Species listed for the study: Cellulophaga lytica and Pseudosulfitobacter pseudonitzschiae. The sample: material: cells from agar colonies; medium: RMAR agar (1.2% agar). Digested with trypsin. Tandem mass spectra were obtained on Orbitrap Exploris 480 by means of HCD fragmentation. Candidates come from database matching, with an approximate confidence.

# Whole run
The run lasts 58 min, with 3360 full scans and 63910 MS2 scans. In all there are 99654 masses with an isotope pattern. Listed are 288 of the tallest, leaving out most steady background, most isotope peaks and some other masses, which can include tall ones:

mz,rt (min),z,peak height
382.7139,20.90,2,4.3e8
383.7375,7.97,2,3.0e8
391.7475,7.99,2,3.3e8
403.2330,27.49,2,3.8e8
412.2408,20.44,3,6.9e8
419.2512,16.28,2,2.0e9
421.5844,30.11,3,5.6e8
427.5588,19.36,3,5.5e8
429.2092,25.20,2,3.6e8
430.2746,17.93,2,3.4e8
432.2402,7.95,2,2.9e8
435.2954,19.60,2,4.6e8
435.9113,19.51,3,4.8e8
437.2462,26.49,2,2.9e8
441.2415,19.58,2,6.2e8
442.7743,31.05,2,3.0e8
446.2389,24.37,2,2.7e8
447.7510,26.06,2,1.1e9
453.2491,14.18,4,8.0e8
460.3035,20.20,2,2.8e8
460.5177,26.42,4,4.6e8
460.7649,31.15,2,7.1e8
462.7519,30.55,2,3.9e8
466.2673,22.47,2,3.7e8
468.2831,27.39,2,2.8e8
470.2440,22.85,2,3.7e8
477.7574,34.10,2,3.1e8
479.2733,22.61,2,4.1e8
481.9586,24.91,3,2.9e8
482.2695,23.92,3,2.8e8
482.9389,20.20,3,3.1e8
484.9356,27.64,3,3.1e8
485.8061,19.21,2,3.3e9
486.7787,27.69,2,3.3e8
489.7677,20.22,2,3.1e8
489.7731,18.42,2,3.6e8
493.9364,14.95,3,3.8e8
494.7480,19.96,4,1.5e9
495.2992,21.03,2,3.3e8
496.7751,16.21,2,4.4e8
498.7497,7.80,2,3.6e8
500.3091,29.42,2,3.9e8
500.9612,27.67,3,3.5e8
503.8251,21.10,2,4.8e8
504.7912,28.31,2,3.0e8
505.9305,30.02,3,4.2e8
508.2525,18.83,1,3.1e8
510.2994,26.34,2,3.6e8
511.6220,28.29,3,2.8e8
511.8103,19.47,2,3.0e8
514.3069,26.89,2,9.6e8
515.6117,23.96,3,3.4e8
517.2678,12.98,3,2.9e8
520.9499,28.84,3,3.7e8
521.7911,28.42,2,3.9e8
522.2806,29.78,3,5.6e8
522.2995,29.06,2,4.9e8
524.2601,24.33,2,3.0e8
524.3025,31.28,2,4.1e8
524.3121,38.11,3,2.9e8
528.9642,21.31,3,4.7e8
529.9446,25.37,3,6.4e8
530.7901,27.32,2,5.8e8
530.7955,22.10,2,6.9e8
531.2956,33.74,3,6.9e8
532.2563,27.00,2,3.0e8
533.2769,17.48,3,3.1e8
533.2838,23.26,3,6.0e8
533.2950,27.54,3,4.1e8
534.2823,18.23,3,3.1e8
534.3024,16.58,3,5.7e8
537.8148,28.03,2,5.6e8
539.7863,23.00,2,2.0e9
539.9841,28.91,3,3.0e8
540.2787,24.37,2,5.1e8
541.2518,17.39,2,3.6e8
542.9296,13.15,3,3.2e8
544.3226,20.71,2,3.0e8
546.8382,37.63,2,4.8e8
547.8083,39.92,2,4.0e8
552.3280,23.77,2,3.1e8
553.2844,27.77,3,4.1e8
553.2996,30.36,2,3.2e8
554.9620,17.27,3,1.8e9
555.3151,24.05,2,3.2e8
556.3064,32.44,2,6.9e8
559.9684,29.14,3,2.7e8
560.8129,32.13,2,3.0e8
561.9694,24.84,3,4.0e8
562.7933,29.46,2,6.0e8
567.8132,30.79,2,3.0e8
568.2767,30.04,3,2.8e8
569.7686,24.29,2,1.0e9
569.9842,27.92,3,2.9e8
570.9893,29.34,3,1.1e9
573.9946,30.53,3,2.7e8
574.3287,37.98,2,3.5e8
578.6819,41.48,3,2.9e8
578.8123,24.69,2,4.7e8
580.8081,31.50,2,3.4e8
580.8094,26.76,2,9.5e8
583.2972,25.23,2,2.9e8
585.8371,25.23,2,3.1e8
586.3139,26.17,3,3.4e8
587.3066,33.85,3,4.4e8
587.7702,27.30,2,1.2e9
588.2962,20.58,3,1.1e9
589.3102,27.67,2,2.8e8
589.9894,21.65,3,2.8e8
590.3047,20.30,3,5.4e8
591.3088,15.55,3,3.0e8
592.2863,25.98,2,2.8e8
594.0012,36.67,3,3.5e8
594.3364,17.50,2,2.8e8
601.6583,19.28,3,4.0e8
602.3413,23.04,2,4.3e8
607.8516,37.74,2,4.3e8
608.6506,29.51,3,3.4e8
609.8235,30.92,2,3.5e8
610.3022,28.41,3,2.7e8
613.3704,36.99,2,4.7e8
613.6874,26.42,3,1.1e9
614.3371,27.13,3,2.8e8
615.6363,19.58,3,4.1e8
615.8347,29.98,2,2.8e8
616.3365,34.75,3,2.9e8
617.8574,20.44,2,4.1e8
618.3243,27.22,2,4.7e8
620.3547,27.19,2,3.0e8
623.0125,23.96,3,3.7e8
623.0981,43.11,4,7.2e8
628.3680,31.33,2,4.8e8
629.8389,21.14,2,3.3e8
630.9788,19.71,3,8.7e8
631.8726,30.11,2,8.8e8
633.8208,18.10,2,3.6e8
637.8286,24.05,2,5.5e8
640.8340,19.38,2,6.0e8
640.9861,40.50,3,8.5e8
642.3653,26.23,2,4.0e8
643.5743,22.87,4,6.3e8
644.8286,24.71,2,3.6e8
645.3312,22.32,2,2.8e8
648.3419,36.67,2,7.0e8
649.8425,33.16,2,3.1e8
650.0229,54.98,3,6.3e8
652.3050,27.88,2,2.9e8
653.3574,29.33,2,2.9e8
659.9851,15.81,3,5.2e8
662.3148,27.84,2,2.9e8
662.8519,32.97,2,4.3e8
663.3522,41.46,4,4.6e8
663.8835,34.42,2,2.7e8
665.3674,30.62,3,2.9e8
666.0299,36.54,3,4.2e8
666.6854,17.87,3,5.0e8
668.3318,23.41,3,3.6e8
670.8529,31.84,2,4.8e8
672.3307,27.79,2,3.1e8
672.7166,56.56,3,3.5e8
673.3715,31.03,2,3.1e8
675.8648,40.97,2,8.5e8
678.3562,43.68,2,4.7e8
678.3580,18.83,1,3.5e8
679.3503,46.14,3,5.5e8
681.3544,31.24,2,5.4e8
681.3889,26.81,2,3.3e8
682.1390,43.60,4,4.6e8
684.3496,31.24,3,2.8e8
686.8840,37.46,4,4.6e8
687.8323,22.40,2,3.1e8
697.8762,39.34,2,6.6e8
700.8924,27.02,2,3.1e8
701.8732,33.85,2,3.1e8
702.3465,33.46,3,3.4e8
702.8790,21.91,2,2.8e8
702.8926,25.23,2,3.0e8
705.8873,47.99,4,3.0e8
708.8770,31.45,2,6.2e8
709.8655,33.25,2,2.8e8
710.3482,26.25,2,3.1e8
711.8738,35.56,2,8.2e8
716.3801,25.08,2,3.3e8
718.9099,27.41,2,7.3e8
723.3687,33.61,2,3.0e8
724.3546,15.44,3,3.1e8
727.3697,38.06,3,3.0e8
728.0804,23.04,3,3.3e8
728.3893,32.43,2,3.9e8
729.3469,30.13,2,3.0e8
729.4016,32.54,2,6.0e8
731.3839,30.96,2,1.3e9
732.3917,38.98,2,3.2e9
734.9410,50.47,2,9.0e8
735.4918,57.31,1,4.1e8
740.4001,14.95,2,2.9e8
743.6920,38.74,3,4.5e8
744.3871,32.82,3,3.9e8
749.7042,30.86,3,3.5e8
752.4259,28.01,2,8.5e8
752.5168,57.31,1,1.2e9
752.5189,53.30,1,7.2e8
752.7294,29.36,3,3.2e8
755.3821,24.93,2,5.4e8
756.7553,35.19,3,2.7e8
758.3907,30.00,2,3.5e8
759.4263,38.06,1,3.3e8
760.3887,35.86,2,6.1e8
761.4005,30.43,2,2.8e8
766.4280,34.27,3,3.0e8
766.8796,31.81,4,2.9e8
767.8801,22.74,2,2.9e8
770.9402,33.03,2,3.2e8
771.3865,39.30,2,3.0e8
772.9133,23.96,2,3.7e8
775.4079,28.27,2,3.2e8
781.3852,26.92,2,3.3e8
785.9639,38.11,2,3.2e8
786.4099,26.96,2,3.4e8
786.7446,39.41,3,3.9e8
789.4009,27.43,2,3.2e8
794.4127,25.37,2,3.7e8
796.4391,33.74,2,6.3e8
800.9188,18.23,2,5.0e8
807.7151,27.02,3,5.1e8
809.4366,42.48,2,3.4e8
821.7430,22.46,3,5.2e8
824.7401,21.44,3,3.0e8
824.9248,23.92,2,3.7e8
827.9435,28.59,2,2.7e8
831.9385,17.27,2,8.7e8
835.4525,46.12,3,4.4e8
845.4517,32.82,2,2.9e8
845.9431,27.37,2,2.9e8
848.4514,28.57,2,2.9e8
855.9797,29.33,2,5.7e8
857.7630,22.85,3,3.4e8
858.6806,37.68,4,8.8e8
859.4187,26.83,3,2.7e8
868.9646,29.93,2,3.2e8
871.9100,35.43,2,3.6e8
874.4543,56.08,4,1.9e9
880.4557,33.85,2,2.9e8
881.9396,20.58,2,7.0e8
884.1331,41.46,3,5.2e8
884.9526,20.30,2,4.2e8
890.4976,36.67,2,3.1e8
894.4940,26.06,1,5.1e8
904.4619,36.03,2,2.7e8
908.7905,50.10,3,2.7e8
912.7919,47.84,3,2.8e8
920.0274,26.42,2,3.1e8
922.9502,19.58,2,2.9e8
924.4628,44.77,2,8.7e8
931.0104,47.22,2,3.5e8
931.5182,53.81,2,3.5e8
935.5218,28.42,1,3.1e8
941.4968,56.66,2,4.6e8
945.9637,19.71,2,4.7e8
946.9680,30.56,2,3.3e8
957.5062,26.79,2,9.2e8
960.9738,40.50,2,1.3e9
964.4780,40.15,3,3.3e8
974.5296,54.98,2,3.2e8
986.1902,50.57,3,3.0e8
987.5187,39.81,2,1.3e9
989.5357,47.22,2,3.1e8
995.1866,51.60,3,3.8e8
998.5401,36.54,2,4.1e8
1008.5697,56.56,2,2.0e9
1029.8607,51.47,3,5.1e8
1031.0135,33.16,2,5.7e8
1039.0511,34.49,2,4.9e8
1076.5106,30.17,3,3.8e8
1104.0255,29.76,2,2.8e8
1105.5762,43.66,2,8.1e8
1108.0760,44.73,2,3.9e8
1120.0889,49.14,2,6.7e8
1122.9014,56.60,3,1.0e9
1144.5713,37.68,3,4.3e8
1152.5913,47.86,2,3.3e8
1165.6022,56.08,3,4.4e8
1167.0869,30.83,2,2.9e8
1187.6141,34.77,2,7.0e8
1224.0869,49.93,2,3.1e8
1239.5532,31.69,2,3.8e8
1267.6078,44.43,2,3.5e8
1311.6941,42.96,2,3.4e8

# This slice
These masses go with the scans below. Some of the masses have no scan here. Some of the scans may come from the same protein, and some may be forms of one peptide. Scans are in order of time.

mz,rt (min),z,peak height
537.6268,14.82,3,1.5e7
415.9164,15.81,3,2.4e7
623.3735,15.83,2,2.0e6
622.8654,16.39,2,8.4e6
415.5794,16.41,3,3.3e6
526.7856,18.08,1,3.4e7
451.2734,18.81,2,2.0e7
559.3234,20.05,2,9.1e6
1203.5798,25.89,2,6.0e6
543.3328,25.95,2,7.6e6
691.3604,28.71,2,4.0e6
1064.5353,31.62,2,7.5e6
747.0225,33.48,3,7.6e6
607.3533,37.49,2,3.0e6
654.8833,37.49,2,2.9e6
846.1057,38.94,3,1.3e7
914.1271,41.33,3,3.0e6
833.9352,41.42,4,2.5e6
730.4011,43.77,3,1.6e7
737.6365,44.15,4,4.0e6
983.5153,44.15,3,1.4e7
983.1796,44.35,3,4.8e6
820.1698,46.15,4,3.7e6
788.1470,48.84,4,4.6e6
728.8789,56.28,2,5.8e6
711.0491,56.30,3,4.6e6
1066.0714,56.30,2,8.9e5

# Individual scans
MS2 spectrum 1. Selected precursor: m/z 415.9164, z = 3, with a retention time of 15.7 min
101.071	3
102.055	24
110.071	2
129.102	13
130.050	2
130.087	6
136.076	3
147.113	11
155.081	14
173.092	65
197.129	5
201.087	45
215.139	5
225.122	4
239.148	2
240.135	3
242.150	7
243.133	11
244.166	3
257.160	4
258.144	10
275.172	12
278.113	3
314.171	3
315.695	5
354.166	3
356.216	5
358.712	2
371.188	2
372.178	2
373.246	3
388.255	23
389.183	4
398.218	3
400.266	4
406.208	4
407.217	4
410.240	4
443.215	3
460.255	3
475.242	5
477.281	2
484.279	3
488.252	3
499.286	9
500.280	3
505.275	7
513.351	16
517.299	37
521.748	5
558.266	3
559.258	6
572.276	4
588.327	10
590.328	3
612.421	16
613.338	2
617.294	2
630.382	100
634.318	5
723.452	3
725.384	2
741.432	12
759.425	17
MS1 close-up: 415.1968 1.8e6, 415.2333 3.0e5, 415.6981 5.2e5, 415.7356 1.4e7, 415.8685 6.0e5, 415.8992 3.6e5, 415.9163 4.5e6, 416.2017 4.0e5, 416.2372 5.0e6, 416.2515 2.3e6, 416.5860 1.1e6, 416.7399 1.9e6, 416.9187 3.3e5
Peptide call: KYNVEVLRPK
Confidence: 90%
Protein: arginine deiminase (Celly_2177, F0RF23)
Interpreted peaks:
147.113,y1
244.166,y2
400.266,y3
513.351,y4
612.421,y5
406.208,b3
505.275,b4
634.318,b5
129.102,y1-H2O
130.087,y1-NH3
723.452,y6-H2O
389.183,b3-NH3
488.252,b4-NH3
617.294,b5-NH3
477.281,a4
410.240,precursor-NH3+++
102.055,imm E
136.076,imm Y
Likely interfering peptide: AEIELQK (2+), giving b2 201.087, y2 275.172, b3 314.171, y3 388.255, b4 443.215, y4 517.299, y5 630.382, y6 759.425

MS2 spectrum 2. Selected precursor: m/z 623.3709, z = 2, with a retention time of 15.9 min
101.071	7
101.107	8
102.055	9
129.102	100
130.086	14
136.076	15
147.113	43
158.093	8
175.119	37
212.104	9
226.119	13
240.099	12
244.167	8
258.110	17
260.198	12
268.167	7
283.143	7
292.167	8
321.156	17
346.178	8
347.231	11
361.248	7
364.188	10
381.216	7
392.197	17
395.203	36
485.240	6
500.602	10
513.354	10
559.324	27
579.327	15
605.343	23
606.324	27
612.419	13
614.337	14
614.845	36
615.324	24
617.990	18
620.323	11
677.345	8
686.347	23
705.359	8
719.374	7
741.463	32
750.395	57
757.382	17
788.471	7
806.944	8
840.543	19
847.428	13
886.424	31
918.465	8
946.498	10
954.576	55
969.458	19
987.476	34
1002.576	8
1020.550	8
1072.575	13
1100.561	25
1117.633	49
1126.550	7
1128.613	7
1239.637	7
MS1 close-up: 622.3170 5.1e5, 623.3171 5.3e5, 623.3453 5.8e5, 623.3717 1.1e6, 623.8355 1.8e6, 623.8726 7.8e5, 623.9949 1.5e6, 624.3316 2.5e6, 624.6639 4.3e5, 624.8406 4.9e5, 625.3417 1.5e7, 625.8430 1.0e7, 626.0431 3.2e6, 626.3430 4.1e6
The same neutral mass as scan 1, in a different charge state and at about the same time. Shared peaks include scan 1's y1, y2, y4 and y5.
Peptide call: KYNVEVLRPK
Confidence: 99%
Protein: arginine deiminase (Celly_2177, F0RF23)
Interpreted peaks:
147.113,y1
244.167,y2
513.354,y4
612.419,y5
741.463,y6
840.543,y7
954.576,y8
1117.633,y9
559.324,y9++
292.167,b2
1002.576,b8
129.102,y1-H2O
130.086,y1-NH3
101.107,a1
102.055,imm E
136.076,imm Y

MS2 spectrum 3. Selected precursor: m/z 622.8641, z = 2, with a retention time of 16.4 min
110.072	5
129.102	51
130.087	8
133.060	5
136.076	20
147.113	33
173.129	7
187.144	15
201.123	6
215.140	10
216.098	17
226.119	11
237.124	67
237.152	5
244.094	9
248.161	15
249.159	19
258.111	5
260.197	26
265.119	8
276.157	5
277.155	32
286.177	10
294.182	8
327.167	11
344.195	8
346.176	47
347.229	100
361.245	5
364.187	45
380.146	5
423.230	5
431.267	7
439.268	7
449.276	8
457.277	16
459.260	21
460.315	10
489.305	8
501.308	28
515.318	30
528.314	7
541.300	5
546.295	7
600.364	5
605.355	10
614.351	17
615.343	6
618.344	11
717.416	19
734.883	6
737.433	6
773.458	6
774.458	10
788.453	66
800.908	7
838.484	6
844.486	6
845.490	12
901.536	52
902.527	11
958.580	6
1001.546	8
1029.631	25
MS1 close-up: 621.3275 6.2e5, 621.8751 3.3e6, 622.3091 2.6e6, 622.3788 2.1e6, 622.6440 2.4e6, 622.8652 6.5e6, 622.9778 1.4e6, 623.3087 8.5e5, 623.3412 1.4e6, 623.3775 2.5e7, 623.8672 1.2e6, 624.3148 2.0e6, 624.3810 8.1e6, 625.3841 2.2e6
Peptide call: TNKLAVEQITK
Confidence: 99%
Protein: arginine deiminase (Celly_2177, F0RF23)
Interpreted peaks:
147.113,y1
248.161,y2
361.245,y3
489.305,y4
618.344,y5
717.416,y6
788.453,y7
901.536,y8
1029.631,y9
515.318,y9++
216.098,b2
344.195,b3
457.277,b4
528.314,b5
129.102,y1-H2O
130.087,y1-NH3
327.167,b3-NH3
439.268,b4-H2O
541.300,b10-NH3++
614.351,precursor-NH3++
Likely interfering peptide: TYDQEGAVYTHVPKEK (3+), giving b2 265.119, y2 276.157, b3 380.146, y6 737.433, y7 838.484, y8 1001.546

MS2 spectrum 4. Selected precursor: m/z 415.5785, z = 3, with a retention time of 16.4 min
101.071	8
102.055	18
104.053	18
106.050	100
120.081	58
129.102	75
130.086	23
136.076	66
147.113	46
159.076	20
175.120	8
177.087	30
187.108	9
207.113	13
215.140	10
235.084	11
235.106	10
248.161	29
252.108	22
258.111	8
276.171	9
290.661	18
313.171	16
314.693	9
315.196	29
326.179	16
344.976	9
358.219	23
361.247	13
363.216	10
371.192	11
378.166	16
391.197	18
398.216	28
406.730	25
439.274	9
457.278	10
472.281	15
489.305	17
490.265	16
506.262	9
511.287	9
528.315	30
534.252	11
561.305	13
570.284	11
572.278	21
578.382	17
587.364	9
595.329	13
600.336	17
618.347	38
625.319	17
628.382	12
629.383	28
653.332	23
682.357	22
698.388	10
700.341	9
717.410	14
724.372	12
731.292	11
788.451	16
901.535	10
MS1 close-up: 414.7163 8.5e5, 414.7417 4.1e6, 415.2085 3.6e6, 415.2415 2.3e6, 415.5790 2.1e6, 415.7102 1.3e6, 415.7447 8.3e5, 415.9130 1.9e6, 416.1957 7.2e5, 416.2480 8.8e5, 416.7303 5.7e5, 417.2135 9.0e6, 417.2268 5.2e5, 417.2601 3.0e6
Same neutral mass as scan 3, in a different charge state and at about the same time. Recurring here: scan 3's y1, y2, y3, y4, y5, y6, y7 and y8.
Peptide call: TNKLAVEQITK
Confidence: 99%
Protein: arginine deiminase (Celly_2177, F0RF23)
Interpreted peaks:
147.113,y1
248.161,y2
361.247,y3
489.305,y4
618.347,y5
717.410,y6
788.451,y7
901.535,y8
457.278,b4
528.315,b5
129.102,y1-H2O
130.086,y1-NH3
472.281,y4-NH3
600.336,y5-H2O
326.179,b3-H2O
511.287,b5-NH3
371.192,internal EQI
101.071,imm Q
102.055,imm E

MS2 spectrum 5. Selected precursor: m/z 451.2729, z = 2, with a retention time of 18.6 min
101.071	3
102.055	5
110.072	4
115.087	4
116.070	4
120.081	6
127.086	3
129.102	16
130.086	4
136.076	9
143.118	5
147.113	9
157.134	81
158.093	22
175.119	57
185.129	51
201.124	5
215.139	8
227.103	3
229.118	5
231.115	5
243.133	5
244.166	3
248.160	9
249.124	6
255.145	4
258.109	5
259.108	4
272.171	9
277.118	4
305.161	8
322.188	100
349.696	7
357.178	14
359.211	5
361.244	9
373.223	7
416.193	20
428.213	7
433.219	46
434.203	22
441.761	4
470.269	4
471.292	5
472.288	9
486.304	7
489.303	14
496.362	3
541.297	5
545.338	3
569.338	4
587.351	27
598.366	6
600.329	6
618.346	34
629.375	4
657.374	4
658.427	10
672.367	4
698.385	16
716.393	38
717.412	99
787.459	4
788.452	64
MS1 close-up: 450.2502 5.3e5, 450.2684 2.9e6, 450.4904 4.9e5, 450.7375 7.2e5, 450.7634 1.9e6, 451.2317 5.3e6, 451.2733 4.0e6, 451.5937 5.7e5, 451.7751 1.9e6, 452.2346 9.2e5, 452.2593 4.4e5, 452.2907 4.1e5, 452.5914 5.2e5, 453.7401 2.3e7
Compared with scan 3, this peptide measures about 343.18 Da lighter. The peaks in common include scan 3's y1, y2, y3, y4, y5, y6 and y7. Shifted by that mass: that scan's b5 to 185.129 (b2 here).
Peptide call: LAVEQITK
Confidence: 99%
Protein: arginine deiminase (Celly_2177, F0RF23)
Interpreted peaks:
147.113,y1
248.160,y2
361.244,y3
489.303,y4
618.346,y5
717.412,y6
359.211,y6++
788.452,y7
185.129,b2
541.297,b5
129.102,y1-H2O
130.086,y1-NH3
471.292,y4-H2O
600.329,y5-H2O
157.134,a2
201.124,internal VE-CO
215.139,internal IT
229.118,internal VE
258.109,internal EQ
357.178,internal VEQ
428.213,internal AVEQ
101.071,imm Q
102.055,imm E

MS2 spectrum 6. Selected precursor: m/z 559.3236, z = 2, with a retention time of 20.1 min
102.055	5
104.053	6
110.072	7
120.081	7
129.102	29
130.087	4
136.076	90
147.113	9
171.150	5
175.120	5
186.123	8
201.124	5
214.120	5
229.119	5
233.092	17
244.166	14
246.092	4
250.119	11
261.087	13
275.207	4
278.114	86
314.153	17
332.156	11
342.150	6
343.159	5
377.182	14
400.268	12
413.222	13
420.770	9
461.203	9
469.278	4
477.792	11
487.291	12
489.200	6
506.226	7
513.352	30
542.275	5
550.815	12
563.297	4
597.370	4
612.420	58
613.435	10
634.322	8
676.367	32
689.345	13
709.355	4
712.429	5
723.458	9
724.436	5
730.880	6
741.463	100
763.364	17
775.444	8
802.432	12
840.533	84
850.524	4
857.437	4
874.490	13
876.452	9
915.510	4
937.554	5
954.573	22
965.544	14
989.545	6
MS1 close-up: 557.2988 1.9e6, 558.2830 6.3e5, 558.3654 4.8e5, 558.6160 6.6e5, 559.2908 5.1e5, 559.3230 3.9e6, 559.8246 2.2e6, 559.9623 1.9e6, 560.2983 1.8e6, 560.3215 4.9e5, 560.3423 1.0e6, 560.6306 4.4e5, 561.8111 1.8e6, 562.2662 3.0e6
Against scan 2, this peptide measures about 128.09 Da lighter. The peaks in common include that scan's y1, y2, y4, y5, y6, y7 and y8.
Peptide call: YNVEVLRPK
Confidence: 99%
Protein: arginine deiminase (Celly_2177, F0RF23)
Interpreted peaks:
147.113,y1
244.166,y2
400.268,y3
513.352,y4
612.420,y5
741.463,y6
840.533,y7
420.770,y7++
954.573,y8
477.792,y8++
278.114,b2
377.182,b3
506.226,b4
129.102,y1-H2O
130.087,y1-NH3
723.458,y6-H2O
724.436,y6-NH3
937.554,y8-NH3
469.278,y8-NH3++
261.087,b2-NH3
489.200,b4-NH3
250.119,a2
550.815,precursor-NH3++
186.123,internal NV-CO
201.124,internal VE-CO
214.120,internal NV
229.119,internal VE
343.159,internal NVE
102.055,imm E
136.076,imm Y
Likely interfering peptide: KAAEAYEILSDPDKK (3+), giving y2 275.207, y4 487.291, b6 634.322, y6 689.345, b7 763.364, y7 802.432, b8 876.452

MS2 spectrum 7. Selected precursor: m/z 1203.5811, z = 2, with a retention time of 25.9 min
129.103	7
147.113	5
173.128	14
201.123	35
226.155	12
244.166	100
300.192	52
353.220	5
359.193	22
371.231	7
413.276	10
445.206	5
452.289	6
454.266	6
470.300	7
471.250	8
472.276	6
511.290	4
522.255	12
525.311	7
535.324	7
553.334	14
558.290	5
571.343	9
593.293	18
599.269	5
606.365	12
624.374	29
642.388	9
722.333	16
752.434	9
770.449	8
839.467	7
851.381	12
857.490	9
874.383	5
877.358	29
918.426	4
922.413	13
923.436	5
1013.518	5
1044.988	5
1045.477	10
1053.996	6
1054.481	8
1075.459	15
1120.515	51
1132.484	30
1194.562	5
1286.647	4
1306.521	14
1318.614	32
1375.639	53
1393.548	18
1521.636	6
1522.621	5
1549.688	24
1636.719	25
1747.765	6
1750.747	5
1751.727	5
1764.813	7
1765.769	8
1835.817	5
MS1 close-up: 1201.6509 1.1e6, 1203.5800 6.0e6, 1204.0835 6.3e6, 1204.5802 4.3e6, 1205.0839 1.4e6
Peptide call: TVVLGTAQSC[+71.0371]GPTPTAEEAYDPK
Confidence: 90%
Protein: arginine deiminase (Celly_2177, F0RF23)
Interpreted peaks:
147.113,y1
244.166,y2
359.193,y3
522.255,y4
593.293,y5
722.333,y6
851.381,y7
922.413,y8
1120.515,y10
1318.614,y12
1375.639,y13
1549.688,y14
1636.719,y15
1835.817,y17
918.426,y17++
1053.996,y20++
201.123,b2
300.192,b3
413.276,b4
470.300,b5
571.343,b6
642.388,b7
770.449,b8
857.490,b9
1286.647,b13
129.103,y1-H2O
226.155,y2-H2O
1747.765,y16-NH3
874.383,y16-NH3++
1044.988,y20-H2O++
1045.477,y20-NH3++
452.289,b5-H2O
553.334,b6-H2O
624.374,b7-H2O
752.434,b8-H2O
839.467,b9-H2O
1013.518,b10-H2O
173.128,a2
1194.562,precursor-H2O++
371.231,internal VLGT
599.269,internal PTAEEA

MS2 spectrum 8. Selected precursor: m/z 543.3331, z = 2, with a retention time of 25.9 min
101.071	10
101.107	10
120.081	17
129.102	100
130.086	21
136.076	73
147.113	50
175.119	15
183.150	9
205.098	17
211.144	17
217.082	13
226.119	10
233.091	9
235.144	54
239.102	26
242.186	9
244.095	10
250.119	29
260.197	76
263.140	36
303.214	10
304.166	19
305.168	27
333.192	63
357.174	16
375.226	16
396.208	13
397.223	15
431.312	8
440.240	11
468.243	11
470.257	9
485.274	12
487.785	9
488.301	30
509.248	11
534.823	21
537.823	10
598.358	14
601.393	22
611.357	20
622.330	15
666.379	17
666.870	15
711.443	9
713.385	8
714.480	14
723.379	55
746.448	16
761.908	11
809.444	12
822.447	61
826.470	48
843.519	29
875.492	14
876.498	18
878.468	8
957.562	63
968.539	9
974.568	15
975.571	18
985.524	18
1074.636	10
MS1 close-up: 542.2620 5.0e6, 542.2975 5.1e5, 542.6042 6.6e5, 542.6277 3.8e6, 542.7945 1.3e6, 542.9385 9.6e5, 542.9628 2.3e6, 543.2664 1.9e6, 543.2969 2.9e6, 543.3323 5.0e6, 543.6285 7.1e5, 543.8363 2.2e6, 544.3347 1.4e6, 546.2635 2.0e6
Peptide call: KNEIILDLK
Confidence: 99%
Protein: Two component regulator three Y domain-containing protein (Celly_1276, F0RGS5)
Interpreted peaks:
147.113,y1
260.197,y2
375.226,y3
601.393,y5
714.480,y6
843.519,y7
957.562,y8
485.274,b4
598.358,b5
711.443,b6
826.470,b7
129.102,y1-H2O
130.086,y1-NH3
242.186,y2-H2O
226.119,b2-NH3
468.243,b4-NH3
809.444,b7-NH3
101.107,a1
534.823,precursor-NH3++

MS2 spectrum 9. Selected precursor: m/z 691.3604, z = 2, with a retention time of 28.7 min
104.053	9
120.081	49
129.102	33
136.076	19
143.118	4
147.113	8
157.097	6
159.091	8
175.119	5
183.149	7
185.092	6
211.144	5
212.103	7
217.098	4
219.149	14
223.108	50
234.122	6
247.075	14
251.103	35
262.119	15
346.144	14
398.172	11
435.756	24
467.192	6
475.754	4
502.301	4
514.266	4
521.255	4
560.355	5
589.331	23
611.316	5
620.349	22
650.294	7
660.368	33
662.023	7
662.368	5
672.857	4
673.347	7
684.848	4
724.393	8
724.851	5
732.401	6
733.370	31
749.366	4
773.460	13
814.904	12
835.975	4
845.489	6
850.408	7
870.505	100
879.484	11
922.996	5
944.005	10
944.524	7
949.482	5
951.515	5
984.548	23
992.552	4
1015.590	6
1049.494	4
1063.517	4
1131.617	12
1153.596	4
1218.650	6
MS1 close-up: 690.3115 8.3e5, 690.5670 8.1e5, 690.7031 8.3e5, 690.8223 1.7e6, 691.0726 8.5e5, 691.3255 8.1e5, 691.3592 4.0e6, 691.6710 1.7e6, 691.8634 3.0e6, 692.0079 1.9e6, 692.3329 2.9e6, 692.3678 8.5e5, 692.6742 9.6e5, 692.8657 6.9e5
Peptide call: SYFNPIASQNIK
Confidence: 99%
Protein: DNA replication and repair protein RecF (recF, F0RH58)
Interpreted peaks:
147.113,y1
502.301,y4
589.331,y5
660.368,y6
870.505,y8
435.756,y8++
984.548,y9
1131.617,y10
251.103,b2
398.172,b3
129.102,y1-H2O
223.108,a2
183.149,internal PI-CO
211.144,internal PI
212.103,internal NP
234.122,internal FN-CO
262.119,internal FN
611.316,internal PIASQN
120.081,imm F
136.076,imm Y

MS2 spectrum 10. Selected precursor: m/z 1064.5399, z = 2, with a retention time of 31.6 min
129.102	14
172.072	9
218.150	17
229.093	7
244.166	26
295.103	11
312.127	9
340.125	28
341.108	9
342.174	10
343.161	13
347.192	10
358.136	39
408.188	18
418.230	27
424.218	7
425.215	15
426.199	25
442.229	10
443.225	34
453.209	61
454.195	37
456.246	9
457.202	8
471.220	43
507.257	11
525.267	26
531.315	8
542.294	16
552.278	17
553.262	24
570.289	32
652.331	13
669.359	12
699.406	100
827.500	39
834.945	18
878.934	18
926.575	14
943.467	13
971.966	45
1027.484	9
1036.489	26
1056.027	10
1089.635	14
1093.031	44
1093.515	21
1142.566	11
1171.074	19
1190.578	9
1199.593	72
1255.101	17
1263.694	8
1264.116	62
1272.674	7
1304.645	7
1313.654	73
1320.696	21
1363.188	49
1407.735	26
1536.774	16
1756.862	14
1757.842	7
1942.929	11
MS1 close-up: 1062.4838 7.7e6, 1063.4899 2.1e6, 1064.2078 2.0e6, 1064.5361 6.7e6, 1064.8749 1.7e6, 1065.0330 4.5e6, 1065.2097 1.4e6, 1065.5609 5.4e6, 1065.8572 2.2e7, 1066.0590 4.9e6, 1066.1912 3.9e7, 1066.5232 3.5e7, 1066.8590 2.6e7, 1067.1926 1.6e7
Peptide call: no reliable match

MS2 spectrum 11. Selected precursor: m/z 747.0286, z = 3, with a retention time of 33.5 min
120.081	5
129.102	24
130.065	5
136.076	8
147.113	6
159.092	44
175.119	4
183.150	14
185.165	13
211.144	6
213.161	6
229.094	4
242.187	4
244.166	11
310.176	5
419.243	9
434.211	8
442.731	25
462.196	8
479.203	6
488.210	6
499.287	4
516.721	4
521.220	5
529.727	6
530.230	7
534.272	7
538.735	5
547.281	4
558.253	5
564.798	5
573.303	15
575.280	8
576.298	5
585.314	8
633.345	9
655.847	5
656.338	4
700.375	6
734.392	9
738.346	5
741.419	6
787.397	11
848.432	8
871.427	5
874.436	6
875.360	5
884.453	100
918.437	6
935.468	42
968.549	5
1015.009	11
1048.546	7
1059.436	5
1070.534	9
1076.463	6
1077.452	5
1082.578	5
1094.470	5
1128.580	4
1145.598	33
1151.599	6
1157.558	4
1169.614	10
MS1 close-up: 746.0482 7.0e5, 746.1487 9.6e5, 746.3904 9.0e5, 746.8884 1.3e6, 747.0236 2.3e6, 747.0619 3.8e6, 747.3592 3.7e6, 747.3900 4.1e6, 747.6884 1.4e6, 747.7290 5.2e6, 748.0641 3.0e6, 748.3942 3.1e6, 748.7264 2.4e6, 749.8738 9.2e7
Peptide call: QMYAHFNTTPISNTVDLMR
Confidence: 99%
Protein: tRNA pseudouridine synthase A (truA, F0RGE5)
Interpreted peaks:
175.119,y1
419.243,y3
534.272,y4
633.345,y5
734.392,y6
848.432,y7
935.468,y8
1048.546,y9
1145.598,y10
573.303,y10++
1094.470,b9
918.437,y8-NH3
1128.580,y10-NH3
564.798,y10-NH3++
875.360,b7-NH3
488.210,b8-H2O++
1076.463,b9-H2O
1077.452,b9-NH3
538.735,b9-H2O++
120.081,imm F
136.076,imm Y
Likely interfering peptide: LKEQLELNNSWPSNYLYK (3+), giving y1 147.113, b2 242.187, y2 310.176, b4 499.287, b6 741.419, y6 787.397, y7 884.453, y8 1070.534, y9 1157.558, b10 1169.614

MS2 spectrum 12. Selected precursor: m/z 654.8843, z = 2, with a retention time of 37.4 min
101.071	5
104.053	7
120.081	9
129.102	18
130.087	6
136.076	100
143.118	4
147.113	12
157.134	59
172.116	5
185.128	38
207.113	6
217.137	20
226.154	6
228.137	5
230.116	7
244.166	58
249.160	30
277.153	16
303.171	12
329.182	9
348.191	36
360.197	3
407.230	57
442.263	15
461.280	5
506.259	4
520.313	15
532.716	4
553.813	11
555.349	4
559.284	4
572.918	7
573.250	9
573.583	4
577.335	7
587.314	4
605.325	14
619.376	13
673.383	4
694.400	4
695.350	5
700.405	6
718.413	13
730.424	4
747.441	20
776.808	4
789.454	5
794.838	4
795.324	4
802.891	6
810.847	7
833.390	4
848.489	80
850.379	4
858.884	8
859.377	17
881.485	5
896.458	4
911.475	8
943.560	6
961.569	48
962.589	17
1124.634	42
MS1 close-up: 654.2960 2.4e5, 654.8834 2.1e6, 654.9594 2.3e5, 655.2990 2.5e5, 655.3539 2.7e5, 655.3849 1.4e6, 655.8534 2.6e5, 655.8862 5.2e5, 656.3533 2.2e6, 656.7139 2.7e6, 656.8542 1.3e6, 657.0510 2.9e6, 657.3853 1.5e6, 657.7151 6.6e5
Peptide call: ALYLTQVLYPK
Confidence: 99%
Protein: tRNA pseudouridine synthase A (truA, F0RGE5)
Interpreted peaks:
147.113,y1
244.166,y2
407.230,y3
520.313,y4
619.376,y5
747.441,y6
848.489,y7
961.569,y8
1124.634,y9
185.128,b2
348.191,b3
461.280,b4
789.454,b7
129.102,y1-H2O
130.087,y1-NH3
226.154,y2-H2O
943.560,y8-H2O
553.813,y9-H2O++
157.134,a2
249.160,internal LY-CO
277.153,internal LY
329.182,internal TQV
442.263,internal LTQV
506.259,internal YLTQ
101.071,imm Q
136.076,imm Y

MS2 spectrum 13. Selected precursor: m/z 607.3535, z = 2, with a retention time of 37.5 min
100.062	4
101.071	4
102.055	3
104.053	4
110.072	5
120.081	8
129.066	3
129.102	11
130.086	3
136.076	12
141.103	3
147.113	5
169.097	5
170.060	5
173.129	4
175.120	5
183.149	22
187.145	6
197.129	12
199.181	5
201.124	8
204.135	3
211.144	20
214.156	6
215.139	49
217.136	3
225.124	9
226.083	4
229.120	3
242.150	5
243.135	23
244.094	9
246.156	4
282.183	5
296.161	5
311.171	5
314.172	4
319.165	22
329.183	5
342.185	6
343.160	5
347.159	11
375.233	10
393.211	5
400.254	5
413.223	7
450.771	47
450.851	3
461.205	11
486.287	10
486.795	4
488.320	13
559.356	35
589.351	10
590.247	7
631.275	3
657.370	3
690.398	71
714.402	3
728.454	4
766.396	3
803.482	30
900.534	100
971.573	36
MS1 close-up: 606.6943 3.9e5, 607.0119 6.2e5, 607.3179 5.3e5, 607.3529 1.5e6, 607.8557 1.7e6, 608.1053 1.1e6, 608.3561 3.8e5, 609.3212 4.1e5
Peptide call: EIAPLMAITVR
Confidence: 99%
Protein: Two component regulator three Y domain-containing protein (Celly_1276, F0RGS5)
Interpreted peaks:
175.120,y1
375.233,y3
488.320,y4
559.356,y5
690.398,y6
803.482,y7
900.534,y8
450.771,y8++
971.573,y9
486.287,y9++
243.135,b2
314.172,b3
225.124,b2-H2O
296.161,b3-H2O
393.211,b4-H2O
102.055,a1
215.139,a2
141.103,internal AP-CO
169.097,internal AP
173.129,internal TV-CO
183.149,internal PL-CO
201.124,internal TV
211.144,internal PL
282.183,internal IAP
342.185,internal PLM
413.223,internal APLM
104.053,imm M

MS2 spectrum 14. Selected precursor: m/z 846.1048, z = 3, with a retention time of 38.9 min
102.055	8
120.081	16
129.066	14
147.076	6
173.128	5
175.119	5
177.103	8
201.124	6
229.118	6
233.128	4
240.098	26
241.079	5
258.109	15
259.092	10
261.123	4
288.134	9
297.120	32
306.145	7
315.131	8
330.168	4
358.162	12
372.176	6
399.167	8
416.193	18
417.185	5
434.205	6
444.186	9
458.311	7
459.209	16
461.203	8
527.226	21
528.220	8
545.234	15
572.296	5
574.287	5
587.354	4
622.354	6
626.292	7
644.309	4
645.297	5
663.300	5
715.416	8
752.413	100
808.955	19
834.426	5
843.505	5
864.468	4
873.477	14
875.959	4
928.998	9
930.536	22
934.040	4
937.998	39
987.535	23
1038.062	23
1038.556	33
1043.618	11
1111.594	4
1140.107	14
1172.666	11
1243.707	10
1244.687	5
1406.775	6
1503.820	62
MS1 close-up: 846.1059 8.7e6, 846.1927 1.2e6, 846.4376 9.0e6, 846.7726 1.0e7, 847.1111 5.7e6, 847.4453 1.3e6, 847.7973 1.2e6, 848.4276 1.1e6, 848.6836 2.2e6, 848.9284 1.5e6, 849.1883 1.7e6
Peptide call: EQGFTVEEIPYAEISKQEGLLR
Confidence: 99%
Protein: arginine deiminase (Celly_2177, F0RF23)
Interpreted peaks:
175.119,y1
458.311,y4
587.354,y5
715.416,y6
843.505,y7
930.536,y8
1043.618,y9
1172.666,y10
1243.707,y11
622.354,y11++
1406.775,y12
1503.820,y13
752.413,y13++
808.955,y14++
873.477,y15++
937.998,y16++
987.535,y17++
1038.062,y18++
1111.594,y19++
1140.107,y20++
258.109,b2
315.131,b3
864.468,y15-H2O++
928.998,y16-H2O++
240.098,b2-H2O
241.079,b2-NH3
297.120,b3-H2O
444.186,b4-H2O
545.234,b5-H2O
644.309,b6-H2O
645.297,b6-NH3
102.055,a1
173.128,internal TV-CO
201.124,internal TV
229.118,internal VE
233.128,internal PY-CO
259.092,internal EE
261.123,internal PY
288.134,internal GFT-H2O
306.145,internal GFT
330.168,internal TVE
358.162,internal VEE
372.176,internal EEI
434.205,internal QGFT
459.209,internal TVEE
461.203,internal PYAE
574.287,internal PYAEI
120.081,imm F
1038.556,y18++ isotope

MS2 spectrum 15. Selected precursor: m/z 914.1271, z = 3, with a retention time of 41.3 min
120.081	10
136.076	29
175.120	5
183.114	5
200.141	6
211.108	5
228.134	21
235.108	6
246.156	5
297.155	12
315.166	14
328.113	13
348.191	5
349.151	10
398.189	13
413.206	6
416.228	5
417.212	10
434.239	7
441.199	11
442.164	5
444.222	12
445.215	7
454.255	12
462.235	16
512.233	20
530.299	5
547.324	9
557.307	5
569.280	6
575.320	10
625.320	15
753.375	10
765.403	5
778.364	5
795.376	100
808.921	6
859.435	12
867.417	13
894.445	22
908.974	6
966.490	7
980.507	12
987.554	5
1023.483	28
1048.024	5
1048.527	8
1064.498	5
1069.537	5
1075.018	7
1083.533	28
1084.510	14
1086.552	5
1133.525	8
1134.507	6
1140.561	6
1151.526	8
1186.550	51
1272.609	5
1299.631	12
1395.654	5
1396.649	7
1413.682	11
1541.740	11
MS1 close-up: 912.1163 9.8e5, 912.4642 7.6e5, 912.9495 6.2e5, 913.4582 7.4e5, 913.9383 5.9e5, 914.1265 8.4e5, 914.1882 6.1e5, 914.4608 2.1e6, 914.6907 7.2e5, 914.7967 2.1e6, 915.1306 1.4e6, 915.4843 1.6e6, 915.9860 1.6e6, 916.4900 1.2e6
Peptide call: LNSFLPDDIAIQNIYEVPEDAHAR
Confidence: 99%
Protein: tRNA pseudouridine synthase A (truA, F0RGE5)
Interpreted peaks:
175.120,y1
246.156,y2
454.255,y4
569.280,y5
795.376,y7
398.189,y7++
894.445,y8
1023.483,y9
1186.550,y10
1299.631,y11
1413.682,y12
1541.740,y13
1083.533,y19++
228.134,b2
315.166,b3
462.235,b4
575.320,b5
1086.552,b10
1395.654,y12-H2O
1396.649,y12-NH3
1075.018,y19-NH3++
211.108,b2-NH3
297.155,b3-H2O
444.222,b4-H2O
445.215,b4-NH3
557.307,b5-H2O
1069.537,b10-NH3
200.141,a2
434.239,a4
547.324,a5
235.108,internal SF
328.113,internal PDD
348.191,internal SFL
349.151,internal NSF
441.199,internal LPDD
512.233,internal PDDIA
625.320,internal PDDIAI
120.081,imm F
136.076,imm Y

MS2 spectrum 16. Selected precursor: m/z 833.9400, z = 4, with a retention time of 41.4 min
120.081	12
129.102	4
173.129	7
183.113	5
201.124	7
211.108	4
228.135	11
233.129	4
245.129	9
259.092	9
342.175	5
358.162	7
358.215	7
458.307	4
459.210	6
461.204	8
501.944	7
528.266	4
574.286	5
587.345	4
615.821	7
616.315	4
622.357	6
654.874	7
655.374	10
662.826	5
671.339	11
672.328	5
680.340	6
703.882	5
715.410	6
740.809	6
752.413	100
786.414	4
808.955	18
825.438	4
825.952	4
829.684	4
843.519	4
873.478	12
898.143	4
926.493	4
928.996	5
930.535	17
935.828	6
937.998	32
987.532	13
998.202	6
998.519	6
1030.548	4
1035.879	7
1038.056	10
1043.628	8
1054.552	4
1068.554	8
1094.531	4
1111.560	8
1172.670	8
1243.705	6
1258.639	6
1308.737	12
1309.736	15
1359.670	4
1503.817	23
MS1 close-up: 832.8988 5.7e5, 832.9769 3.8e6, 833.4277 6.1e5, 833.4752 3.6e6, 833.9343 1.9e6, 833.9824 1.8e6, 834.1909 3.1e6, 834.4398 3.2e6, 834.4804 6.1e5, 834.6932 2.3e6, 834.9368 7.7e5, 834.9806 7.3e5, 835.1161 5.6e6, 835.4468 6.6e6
Against scan 14, this peptide measures about 796.44 Da heavier. The peaks in common include scan 14's y11++, y13, y13++, y14++, y15++, y16++, y17++ and y18++. Moved by the same mass: that scan's b2 to 1054.552 (b8 here), b3 to 1111.560 (b9 here).
Peptide call: LNNWLREQGFTVEEIPYAEISKQEGLLR
Confidence: 99%
Protein: arginine deiminase (Celly_2177, F0RF23)
Interpreted peaks:
458.307,y4
587.345,y5
715.410,y6
358.215,y6++
843.519,y7
930.535,y8
1043.628,y9
1172.670,y10
1243.705,y11
622.357,y11++
703.882,y12++
1503.817,y13
752.413,y13++
501.944,y13+++
808.955,y14++
873.478,y15++
937.998,y16++
987.532,y17++
1038.056,y18++
898.143,y23+++
935.828,y24+++
1035.879,y26+++
228.135,b2
342.175,b3
528.266,b4
926.493,b7
1054.552,b8
1111.560,b9
1258.639,b10
1359.670,b11
680.340,b11++
928.996,y16-H2O++
211.108,b2-NH3
1094.531,b9-NH3
671.339,b11-H2O++
829.684,precursor-NH3++++
173.129,internal TV-CO
183.113,internal TV-H2O
201.124,internal TV
259.092,internal EE
358.162,internal VEE
459.210,internal TVEE
461.204,internal PYAE
574.286,internal PYAEI
120.081,imm F

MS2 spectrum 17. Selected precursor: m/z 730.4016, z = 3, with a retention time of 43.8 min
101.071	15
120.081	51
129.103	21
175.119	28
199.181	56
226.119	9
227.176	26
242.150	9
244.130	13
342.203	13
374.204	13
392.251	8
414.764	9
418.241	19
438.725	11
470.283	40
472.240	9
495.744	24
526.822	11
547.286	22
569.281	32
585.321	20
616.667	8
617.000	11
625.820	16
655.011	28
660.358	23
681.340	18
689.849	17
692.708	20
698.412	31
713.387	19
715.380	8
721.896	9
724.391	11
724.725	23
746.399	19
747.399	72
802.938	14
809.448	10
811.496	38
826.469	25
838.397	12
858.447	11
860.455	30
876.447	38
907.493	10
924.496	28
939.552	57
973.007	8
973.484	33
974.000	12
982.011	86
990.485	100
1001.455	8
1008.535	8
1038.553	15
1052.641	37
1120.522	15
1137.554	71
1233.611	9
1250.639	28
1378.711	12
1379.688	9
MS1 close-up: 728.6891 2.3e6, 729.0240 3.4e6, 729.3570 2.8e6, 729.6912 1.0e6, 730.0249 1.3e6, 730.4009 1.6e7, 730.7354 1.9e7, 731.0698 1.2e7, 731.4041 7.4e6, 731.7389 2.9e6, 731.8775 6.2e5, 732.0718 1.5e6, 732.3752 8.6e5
Peptide call: LLDKDLLQLFNESLEKDR
Confidence: 99%
Protein: DNA replication and repair protein RecF (recF, F0RH58)
Interpreted peaks:
175.119,y1
418.241,y3
547.286,y4
747.399,y6
374.204,y6++
876.447,y7
438.725,y7++
990.485,y8
495.744,y8++
1137.554,y9
569.281,y9++
1250.639,y10
625.820,y10++
1378.711,y11
689.849,y11++
746.399,y12++
802.938,y13++
860.455,y14++
924.496,y15++
616.667,y15+++
982.011,y16++
655.011,y16+++
1038.553,y17++
692.708,y17+++
227.176,b2
342.203,b3
585.321,b5
698.412,b6
811.496,b7
939.552,b8
470.283,b8++
1052.641,b9
526.822,b9++
721.896,b12++
1120.522,y9-NH3
1233.611,y10-NH3
681.340,y11-NH3++
973.007,y16-H2O++
713.387,b12-NH3++
199.181,a2
724.391,precursor-H2O+++
724.725,precursor-NH3+++
242.150,internal LQ
244.130,internal DK
472.240,internal LDKD
101.071,imm Q
120.081,imm F
617.000,y15+++ isotope

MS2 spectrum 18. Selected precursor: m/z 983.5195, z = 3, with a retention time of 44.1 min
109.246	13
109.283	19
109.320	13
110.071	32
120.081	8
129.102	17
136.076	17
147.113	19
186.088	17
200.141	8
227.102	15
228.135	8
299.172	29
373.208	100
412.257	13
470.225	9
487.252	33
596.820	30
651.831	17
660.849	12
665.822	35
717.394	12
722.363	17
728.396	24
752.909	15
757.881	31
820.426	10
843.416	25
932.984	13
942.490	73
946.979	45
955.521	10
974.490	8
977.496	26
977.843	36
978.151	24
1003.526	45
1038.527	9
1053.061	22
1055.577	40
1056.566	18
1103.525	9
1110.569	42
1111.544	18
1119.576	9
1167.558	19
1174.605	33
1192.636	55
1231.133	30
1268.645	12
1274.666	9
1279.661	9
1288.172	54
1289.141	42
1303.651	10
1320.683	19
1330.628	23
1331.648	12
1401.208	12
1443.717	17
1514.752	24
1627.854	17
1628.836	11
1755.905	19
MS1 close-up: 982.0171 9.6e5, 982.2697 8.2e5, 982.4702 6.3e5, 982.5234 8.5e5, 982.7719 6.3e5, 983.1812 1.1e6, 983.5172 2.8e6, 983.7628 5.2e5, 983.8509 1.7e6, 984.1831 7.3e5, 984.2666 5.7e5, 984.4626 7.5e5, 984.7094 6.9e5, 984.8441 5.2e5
Peptide call: ANILPDREEEYLAIQHIVDQINPEK as its M+1 isotope
Confidence: 90%
Protein: arginine deiminase (Celly_2177, F0RF23)
Interpreted peaks:
147.113,y1
373.208,y3
487.252,y4
728.396,y6
843.416,y7
942.490,y8
1055.577,y9
1192.636,y10
596.820,y10++
1320.683,y11
660.849,y11++
717.394,y12++
752.909,y13++
955.521,y16++
1268.645,y21++
186.088,b2
299.172,b3
412.257,b4
1038.527,b9
1167.558,b10
1330.628,b11
665.822,b11++
1443.717,b12
722.363,b12++
1514.752,b13
757.881,b13++
1627.854,b14
1755.905,b15
946.979,b16++
1003.526,b17++
1053.061,b18++
1110.569,b19++
1174.605,b20++
1231.133,b21++
1288.172,b22++
1401.208,b24++
129.102,y1-H2O
470.225,y4-NH3
1303.651,y11-NH3
1279.661,b22-NH3++
977.496,precursor-NH3+++
200.141,internal NI-CO
227.102,internal PE
228.135,internal NI
110.071,imm H
136.076,imm Y

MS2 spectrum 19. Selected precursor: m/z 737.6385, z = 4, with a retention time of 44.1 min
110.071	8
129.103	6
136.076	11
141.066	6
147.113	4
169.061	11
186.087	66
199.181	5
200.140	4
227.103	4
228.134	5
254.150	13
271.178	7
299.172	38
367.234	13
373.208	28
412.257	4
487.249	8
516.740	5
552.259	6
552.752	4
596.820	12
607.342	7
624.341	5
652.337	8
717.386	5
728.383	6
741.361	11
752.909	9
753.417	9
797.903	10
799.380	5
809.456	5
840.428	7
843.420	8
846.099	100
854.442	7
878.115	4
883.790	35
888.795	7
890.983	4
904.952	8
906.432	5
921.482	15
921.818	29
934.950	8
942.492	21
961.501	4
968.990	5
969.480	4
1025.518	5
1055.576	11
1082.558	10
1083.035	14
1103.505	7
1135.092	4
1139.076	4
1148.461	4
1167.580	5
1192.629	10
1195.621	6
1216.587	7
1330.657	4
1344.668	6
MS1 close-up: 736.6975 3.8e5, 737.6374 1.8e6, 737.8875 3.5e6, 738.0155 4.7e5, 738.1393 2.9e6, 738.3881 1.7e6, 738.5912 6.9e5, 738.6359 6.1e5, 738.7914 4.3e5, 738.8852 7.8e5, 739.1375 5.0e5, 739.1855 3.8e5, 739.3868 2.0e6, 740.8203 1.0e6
Peptide call: ANILPDREEEYLAIQHIVDQINPEK
Confidence: 99%
Protein: arginine deiminase (Celly_2177, F0RF23)
Interpreted peaks:
147.113,y1
373.208,y3
487.249,y4
843.420,y7
942.492,y8
1055.576,y9
1192.629,y10
596.820,y10++
717.386,y12++
752.909,y13++
809.456,y14++
890.983,y15++
846.099,y21+++
883.790,y22+++
921.482,y23+++
186.087,b2
299.172,b3
412.257,b4
624.341,b6
1167.580,b10
129.103,y1-H2O
652.337,y11-NH3++
169.061,b2-NH3
271.178,a3
200.140,internal NI-CO
227.103,internal PE
228.134,internal NI
110.071,imm H
136.076,imm Y
753.417,y13++ isotope
921.818,y23+++ isotope

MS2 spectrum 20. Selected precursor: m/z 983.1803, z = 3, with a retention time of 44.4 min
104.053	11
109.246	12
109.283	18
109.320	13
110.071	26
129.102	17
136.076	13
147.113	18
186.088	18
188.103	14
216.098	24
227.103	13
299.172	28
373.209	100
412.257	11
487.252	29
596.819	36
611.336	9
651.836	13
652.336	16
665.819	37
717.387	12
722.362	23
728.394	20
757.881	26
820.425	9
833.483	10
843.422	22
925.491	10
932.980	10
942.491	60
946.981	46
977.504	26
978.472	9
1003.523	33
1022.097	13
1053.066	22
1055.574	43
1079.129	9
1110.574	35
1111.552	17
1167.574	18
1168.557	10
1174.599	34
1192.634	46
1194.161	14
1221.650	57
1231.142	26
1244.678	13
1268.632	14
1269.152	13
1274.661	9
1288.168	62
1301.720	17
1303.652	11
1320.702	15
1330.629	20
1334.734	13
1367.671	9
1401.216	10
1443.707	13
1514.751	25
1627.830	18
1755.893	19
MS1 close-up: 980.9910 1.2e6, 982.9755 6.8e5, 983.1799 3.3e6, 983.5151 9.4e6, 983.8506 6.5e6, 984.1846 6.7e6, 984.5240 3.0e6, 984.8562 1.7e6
The same neutral mass as scan 19, at another charge and at about the same time. The peaks in common include that scan's y3, y4, y7, y8, y9, y10, y10++ and y12++.
Peptide call: ANILPDREEEYLAIQHIVDQINPEK
Confidence: 99%
Protein: arginine deiminase (Celly_2177, F0RF23)
Interpreted peaks:
147.113,y1
373.209,y3
487.252,y4
728.394,y6
843.422,y7
942.491,y8
1055.574,y9
1192.634,y10
596.819,y10++
1320.702,y11
717.387,y12++
1268.632,y21++
186.088,b2
299.172,b3
412.257,b4
1167.574,b10
1330.629,b11
665.819,b11++
1443.707,b12
722.362,b12++
1514.751,b13
757.881,b13++
1627.830,b14
1755.893,b15
946.981,b16++
1003.523,b17++
1053.066,b18++
1110.574,b19++
1174.599,b20++
1231.142,b21++
1288.168,b22++
1401.216,b24++
129.102,y1-H2O
652.336,y11-NH3++
977.504,precursor-NH3+++
227.103,internal PE
110.071,imm H
136.076,imm Y

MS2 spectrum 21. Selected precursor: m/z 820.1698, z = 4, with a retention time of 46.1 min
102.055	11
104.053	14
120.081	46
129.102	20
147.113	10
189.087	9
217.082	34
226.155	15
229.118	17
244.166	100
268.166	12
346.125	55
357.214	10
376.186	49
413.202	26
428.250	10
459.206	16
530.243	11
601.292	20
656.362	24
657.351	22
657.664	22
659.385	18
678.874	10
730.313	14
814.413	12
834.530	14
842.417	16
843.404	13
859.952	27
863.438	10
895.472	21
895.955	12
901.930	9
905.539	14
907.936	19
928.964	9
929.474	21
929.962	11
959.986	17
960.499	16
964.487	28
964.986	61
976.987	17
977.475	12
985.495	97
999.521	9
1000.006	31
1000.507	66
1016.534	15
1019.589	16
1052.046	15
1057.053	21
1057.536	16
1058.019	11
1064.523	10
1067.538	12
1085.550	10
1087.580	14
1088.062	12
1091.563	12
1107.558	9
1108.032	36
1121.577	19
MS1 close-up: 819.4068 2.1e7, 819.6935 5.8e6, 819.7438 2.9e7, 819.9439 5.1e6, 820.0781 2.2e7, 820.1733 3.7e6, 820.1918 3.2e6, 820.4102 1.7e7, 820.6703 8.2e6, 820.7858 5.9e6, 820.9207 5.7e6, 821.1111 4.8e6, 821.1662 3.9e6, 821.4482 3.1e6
Peptide call: SLEHILAGTYPKEEDMIAEMNAFEAVLKK
Confidence: 90%
Protein: arginine deiminase (Celly_2177, F0RF23)
Interpreted peaks:
147.113,y1
905.539,y8
1019.589,y9
1085.550,b10
842.417,b15++
907.936,b16++
964.487,b17++
1000.006,b18++
1064.523,b19++
129.102,y1-H2O
1088.062,y19-H2O++
1067.538,b10-H2O
102.055,imm E
104.053,imm M
120.081,imm F
964.986,b17++ isotope
1000.507,b18++ isotope
Likely interfering peptide: TDELAAETIKHMMSELPSLDPK (3+), giving b2 217.082, y2 244.166, b3 346.125, b4 459.206, b5 530.243, y6 656.362

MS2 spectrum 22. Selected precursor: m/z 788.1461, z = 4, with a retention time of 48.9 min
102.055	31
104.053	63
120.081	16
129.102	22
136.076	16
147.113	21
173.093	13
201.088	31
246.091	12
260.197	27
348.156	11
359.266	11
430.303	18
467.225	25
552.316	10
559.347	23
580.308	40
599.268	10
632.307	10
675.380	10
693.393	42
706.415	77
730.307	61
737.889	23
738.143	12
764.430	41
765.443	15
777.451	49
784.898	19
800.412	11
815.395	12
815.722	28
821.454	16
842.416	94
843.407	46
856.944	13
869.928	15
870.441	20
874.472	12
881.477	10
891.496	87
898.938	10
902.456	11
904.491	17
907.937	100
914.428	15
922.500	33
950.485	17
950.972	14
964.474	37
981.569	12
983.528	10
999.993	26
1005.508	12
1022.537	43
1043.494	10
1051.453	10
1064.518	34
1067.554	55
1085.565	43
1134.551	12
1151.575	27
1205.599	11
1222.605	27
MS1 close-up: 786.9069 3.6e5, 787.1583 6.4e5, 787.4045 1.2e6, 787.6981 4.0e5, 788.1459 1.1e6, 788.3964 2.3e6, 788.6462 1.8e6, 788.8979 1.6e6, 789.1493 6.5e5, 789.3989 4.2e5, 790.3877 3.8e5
Relative to scan 21, the neutral mass is about 128.09 Da lighter. Recurring here: scan 21's b10, b15++, b16++, b17++, b18++, b19++ and y1. Shifted by that mass: scan 21's y8 to 777.451 (y7 here), y9 to 891.496 (y8 here).
Peptide call: SLEHILAGTYPKEEDMIAEMNAFEAVLK
Confidence: 99%
Protein: arginine deiminase (Celly_2177, F0RF23)
Interpreted peaks:
147.113,y1
260.197,y2
359.266,y3
430.303,y4
559.347,y5
706.415,y6
777.451,y7
891.496,y8
1022.537,y9
1151.575,y10
1222.605,y11
467.225,b4
580.308,b5
693.393,b6
764.430,b7
821.454,b8
922.500,b9
1085.565,b10
784.898,b14++
842.416,b15++
907.937,b16++
964.474,b17++
999.993,b18++
1064.518,b19++
815.395,b22+++
129.102,y1-H2O
874.472,y8-NH3
1005.508,y9-NH3
1134.551,y10-NH3
1205.599,y11-NH3
675.380,b6-H2O
904.491,b9-H2O
1067.554,b10-H2O
898.938,b16-H2O++
552.316,a5
173.093,internal AE-CO
201.088,internal AE
246.091,internal MN
348.156,internal AFE
599.268,internal PKEED
730.307,internal PKEEDM
102.055,imm E
104.053,imm M
120.081,imm F
136.076,imm Y
815.722,b22+++ isotope

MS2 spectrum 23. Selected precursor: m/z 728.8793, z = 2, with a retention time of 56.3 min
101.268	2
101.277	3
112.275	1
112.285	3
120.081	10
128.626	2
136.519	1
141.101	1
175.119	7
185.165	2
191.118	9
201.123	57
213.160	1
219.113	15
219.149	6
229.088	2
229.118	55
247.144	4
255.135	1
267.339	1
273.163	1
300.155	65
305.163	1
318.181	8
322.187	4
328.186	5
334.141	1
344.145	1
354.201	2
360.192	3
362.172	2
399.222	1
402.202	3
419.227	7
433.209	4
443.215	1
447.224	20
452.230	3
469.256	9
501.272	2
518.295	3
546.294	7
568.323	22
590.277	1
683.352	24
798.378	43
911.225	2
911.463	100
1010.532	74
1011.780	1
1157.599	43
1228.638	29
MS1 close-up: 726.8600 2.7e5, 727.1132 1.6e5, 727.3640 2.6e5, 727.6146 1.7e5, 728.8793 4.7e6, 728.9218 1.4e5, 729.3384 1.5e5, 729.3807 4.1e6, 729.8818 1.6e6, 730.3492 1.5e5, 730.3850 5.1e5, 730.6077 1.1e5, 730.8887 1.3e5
Peptide call: DIAFVIDDVFFR
Confidence: 99%
Protein: arginine deiminase (Celly_2177, F0RF23)
Interpreted peaks:
175.119,y1
322.187,y2
469.256,y3
568.323,y4
683.352,y5
798.378,y6
911.463,y7
1010.532,y8
1157.599,y9
1228.638,y10
229.118,b2
300.155,b3
447.224,b4
546.294,b5
305.163,y2-NH3
452.230,y3-NH3
201.123,a2
419.227,a4
518.295,a5
185.165,internal VI-CO
191.118,internal AF-CO
213.160,internal VI
219.113,internal AF
219.149,internal FV-CO
247.144,internal FV
318.181,internal AFV
328.186,internal VID
344.145,internal IDD
362.172,internal DVF
443.215,internal VIDD
120.081,imm F

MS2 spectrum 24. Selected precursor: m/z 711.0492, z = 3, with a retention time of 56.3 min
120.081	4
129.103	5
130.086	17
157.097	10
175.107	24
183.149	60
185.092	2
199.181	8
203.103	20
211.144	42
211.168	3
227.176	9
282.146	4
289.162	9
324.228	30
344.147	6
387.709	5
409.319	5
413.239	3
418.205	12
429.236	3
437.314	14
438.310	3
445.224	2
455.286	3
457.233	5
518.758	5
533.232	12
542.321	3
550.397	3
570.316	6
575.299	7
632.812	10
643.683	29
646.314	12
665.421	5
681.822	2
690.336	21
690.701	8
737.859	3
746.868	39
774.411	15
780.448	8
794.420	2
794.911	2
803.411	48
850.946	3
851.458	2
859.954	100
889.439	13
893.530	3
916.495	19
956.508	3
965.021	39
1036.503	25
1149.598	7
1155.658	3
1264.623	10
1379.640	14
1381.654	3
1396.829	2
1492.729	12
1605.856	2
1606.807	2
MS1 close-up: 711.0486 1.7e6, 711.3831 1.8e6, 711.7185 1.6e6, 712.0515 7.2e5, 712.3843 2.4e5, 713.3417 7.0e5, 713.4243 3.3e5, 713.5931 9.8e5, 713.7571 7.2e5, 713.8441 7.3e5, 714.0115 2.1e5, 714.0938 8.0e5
Peptide call: TTPILLLDDIFDKLDENR
Confidence: 99%
Protein: DNA replication and repair protein RecF (recF, F0RH58)
Interpreted peaks:
289.162,y2
418.205,y3
533.232,y4
646.314,y5
774.411,y6
387.709,y6++
889.439,y7
445.224,y7++
1036.503,y8
518.758,y8++
1149.598,y9
575.299,y9++
1264.623,y10
632.812,y10++
1379.640,y11
1492.729,y12
746.868,y12++
803.411,y13++
859.954,y14++
916.495,y15++
965.021,y16++
643.683,y16+++
203.103,b2
413.239,b4
737.859,y12-H2O++
850.946,y14-H2O++
956.508,y16-NH3++
185.092,b2-H2O
282.146,b3-H2O
175.107,a2
183.149,internal PI-CO
199.181,internal IL-CO
211.144,internal PI
227.176,internal IL
324.228,internal PIL
344.147,internal LDD
437.314,internal PILL
455.286,internal LLLD
457.233,internal LLDD
550.397,internal PILLL
665.421,internal PILLLD
120.081,imm F

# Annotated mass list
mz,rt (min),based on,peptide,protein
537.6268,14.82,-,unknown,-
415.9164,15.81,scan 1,KYNVEVLRPK,arginine deiminase (F0RF23)
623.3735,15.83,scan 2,KYNVEVLRPK,arginine deiminase (F0RF23)
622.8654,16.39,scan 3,TNKLAVEQITK,arginine deiminase (F0RF23)
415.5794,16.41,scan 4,TNKLAVEQITK,arginine deiminase (F0RF23)
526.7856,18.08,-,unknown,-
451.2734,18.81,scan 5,LAVEQITK,arginine deiminase (F0RF23)
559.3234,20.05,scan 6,YNVEVLRPK,arginine deiminase (F0RF23)
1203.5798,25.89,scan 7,TVVLGTAQSC[+71.0371]GPTPTAEEAYDPK,arginine deiminase (F0RF23)
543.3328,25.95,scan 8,KNEIILDLK,Two component regulator three Y domain-containing protein (F0RGS5)
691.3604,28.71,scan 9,SYFNPIASQNIK,recF
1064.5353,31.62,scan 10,unknown,-
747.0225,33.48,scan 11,QMYAHFNTTPISNTVDLMR,truA
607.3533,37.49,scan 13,EIAPLMAITVR,Two component regulator three Y domain-containing protein (F0RGS5)
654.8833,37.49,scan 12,ALYLTQVLYPK,truA
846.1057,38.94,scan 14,EQGFTVEEIPYAEISKQEGLLR,arginine deiminase (F0RF23)
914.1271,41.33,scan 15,LNSFLPDDIAIQNIYEVPEDAHAR,truA
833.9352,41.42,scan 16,LNNWLREQGFTVEEIPYAEISKQEGLLR,arginine deiminase (F0RF23)
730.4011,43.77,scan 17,LLDKDLLQLFNESLEKDR,recF
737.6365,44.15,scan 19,ANILPDREEEYLAIQHIVDQINPEK,arginine deiminase (F0RF23)
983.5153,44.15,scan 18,ANILPDREEEYLAIQHIVDQINPEK as its M+1 isotope,arginine deiminase (F0RF23)
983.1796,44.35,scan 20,ANILPDREEEYLAIQHIVDQINPEK,arginine deiminase (F0RF23)
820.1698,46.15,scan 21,SLEHILAGTYPKEEDMIAEMNAFEAVLKK,arginine deiminase (F0RF23)
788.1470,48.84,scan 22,SLEHILAGTYPKEEDMIAEMNAFEAVLK,arginine deiminase (F0RF23)
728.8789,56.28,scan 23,DIAFVIDDVFFR,arginine deiminase (F0RF23)
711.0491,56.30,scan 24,TTPILLLDDIFDKLDENR,recF
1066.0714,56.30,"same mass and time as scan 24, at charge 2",TTPILLLDDIFDKLDENR,recF

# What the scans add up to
- Scans 1, 2, 3, 4, 5, 6, 7, 14, 16, 18, 19, 20, 21, 22 and 23: 11 peptides of arginine deiminase (Celly_2177, F0RF23). These scans cover residues 15-75, 87-123, 163-173 and 267-294 of its 303 residues.
- Scans 8 and 13: 2 peptides of Two component regulator three Y domain-containing protein (Celly_1276, F0RGS5). These scans cover residues 797-805 and 882-892 of its 921 residues.
- Scans 9, 17 and 24: 3 peptides of DNA replication and repair protein RecF (recF, F0RH58). These scans cover residues 51-62, 230-247 and 300-317 of its 359 residues.
- Scans 11, 12 and 15: 3 peptides of tRNA pseudouridine synthase A (truA, F0RGE5). These scans cover residues 58-76, 78-101 and 233-243 of its 251 residues.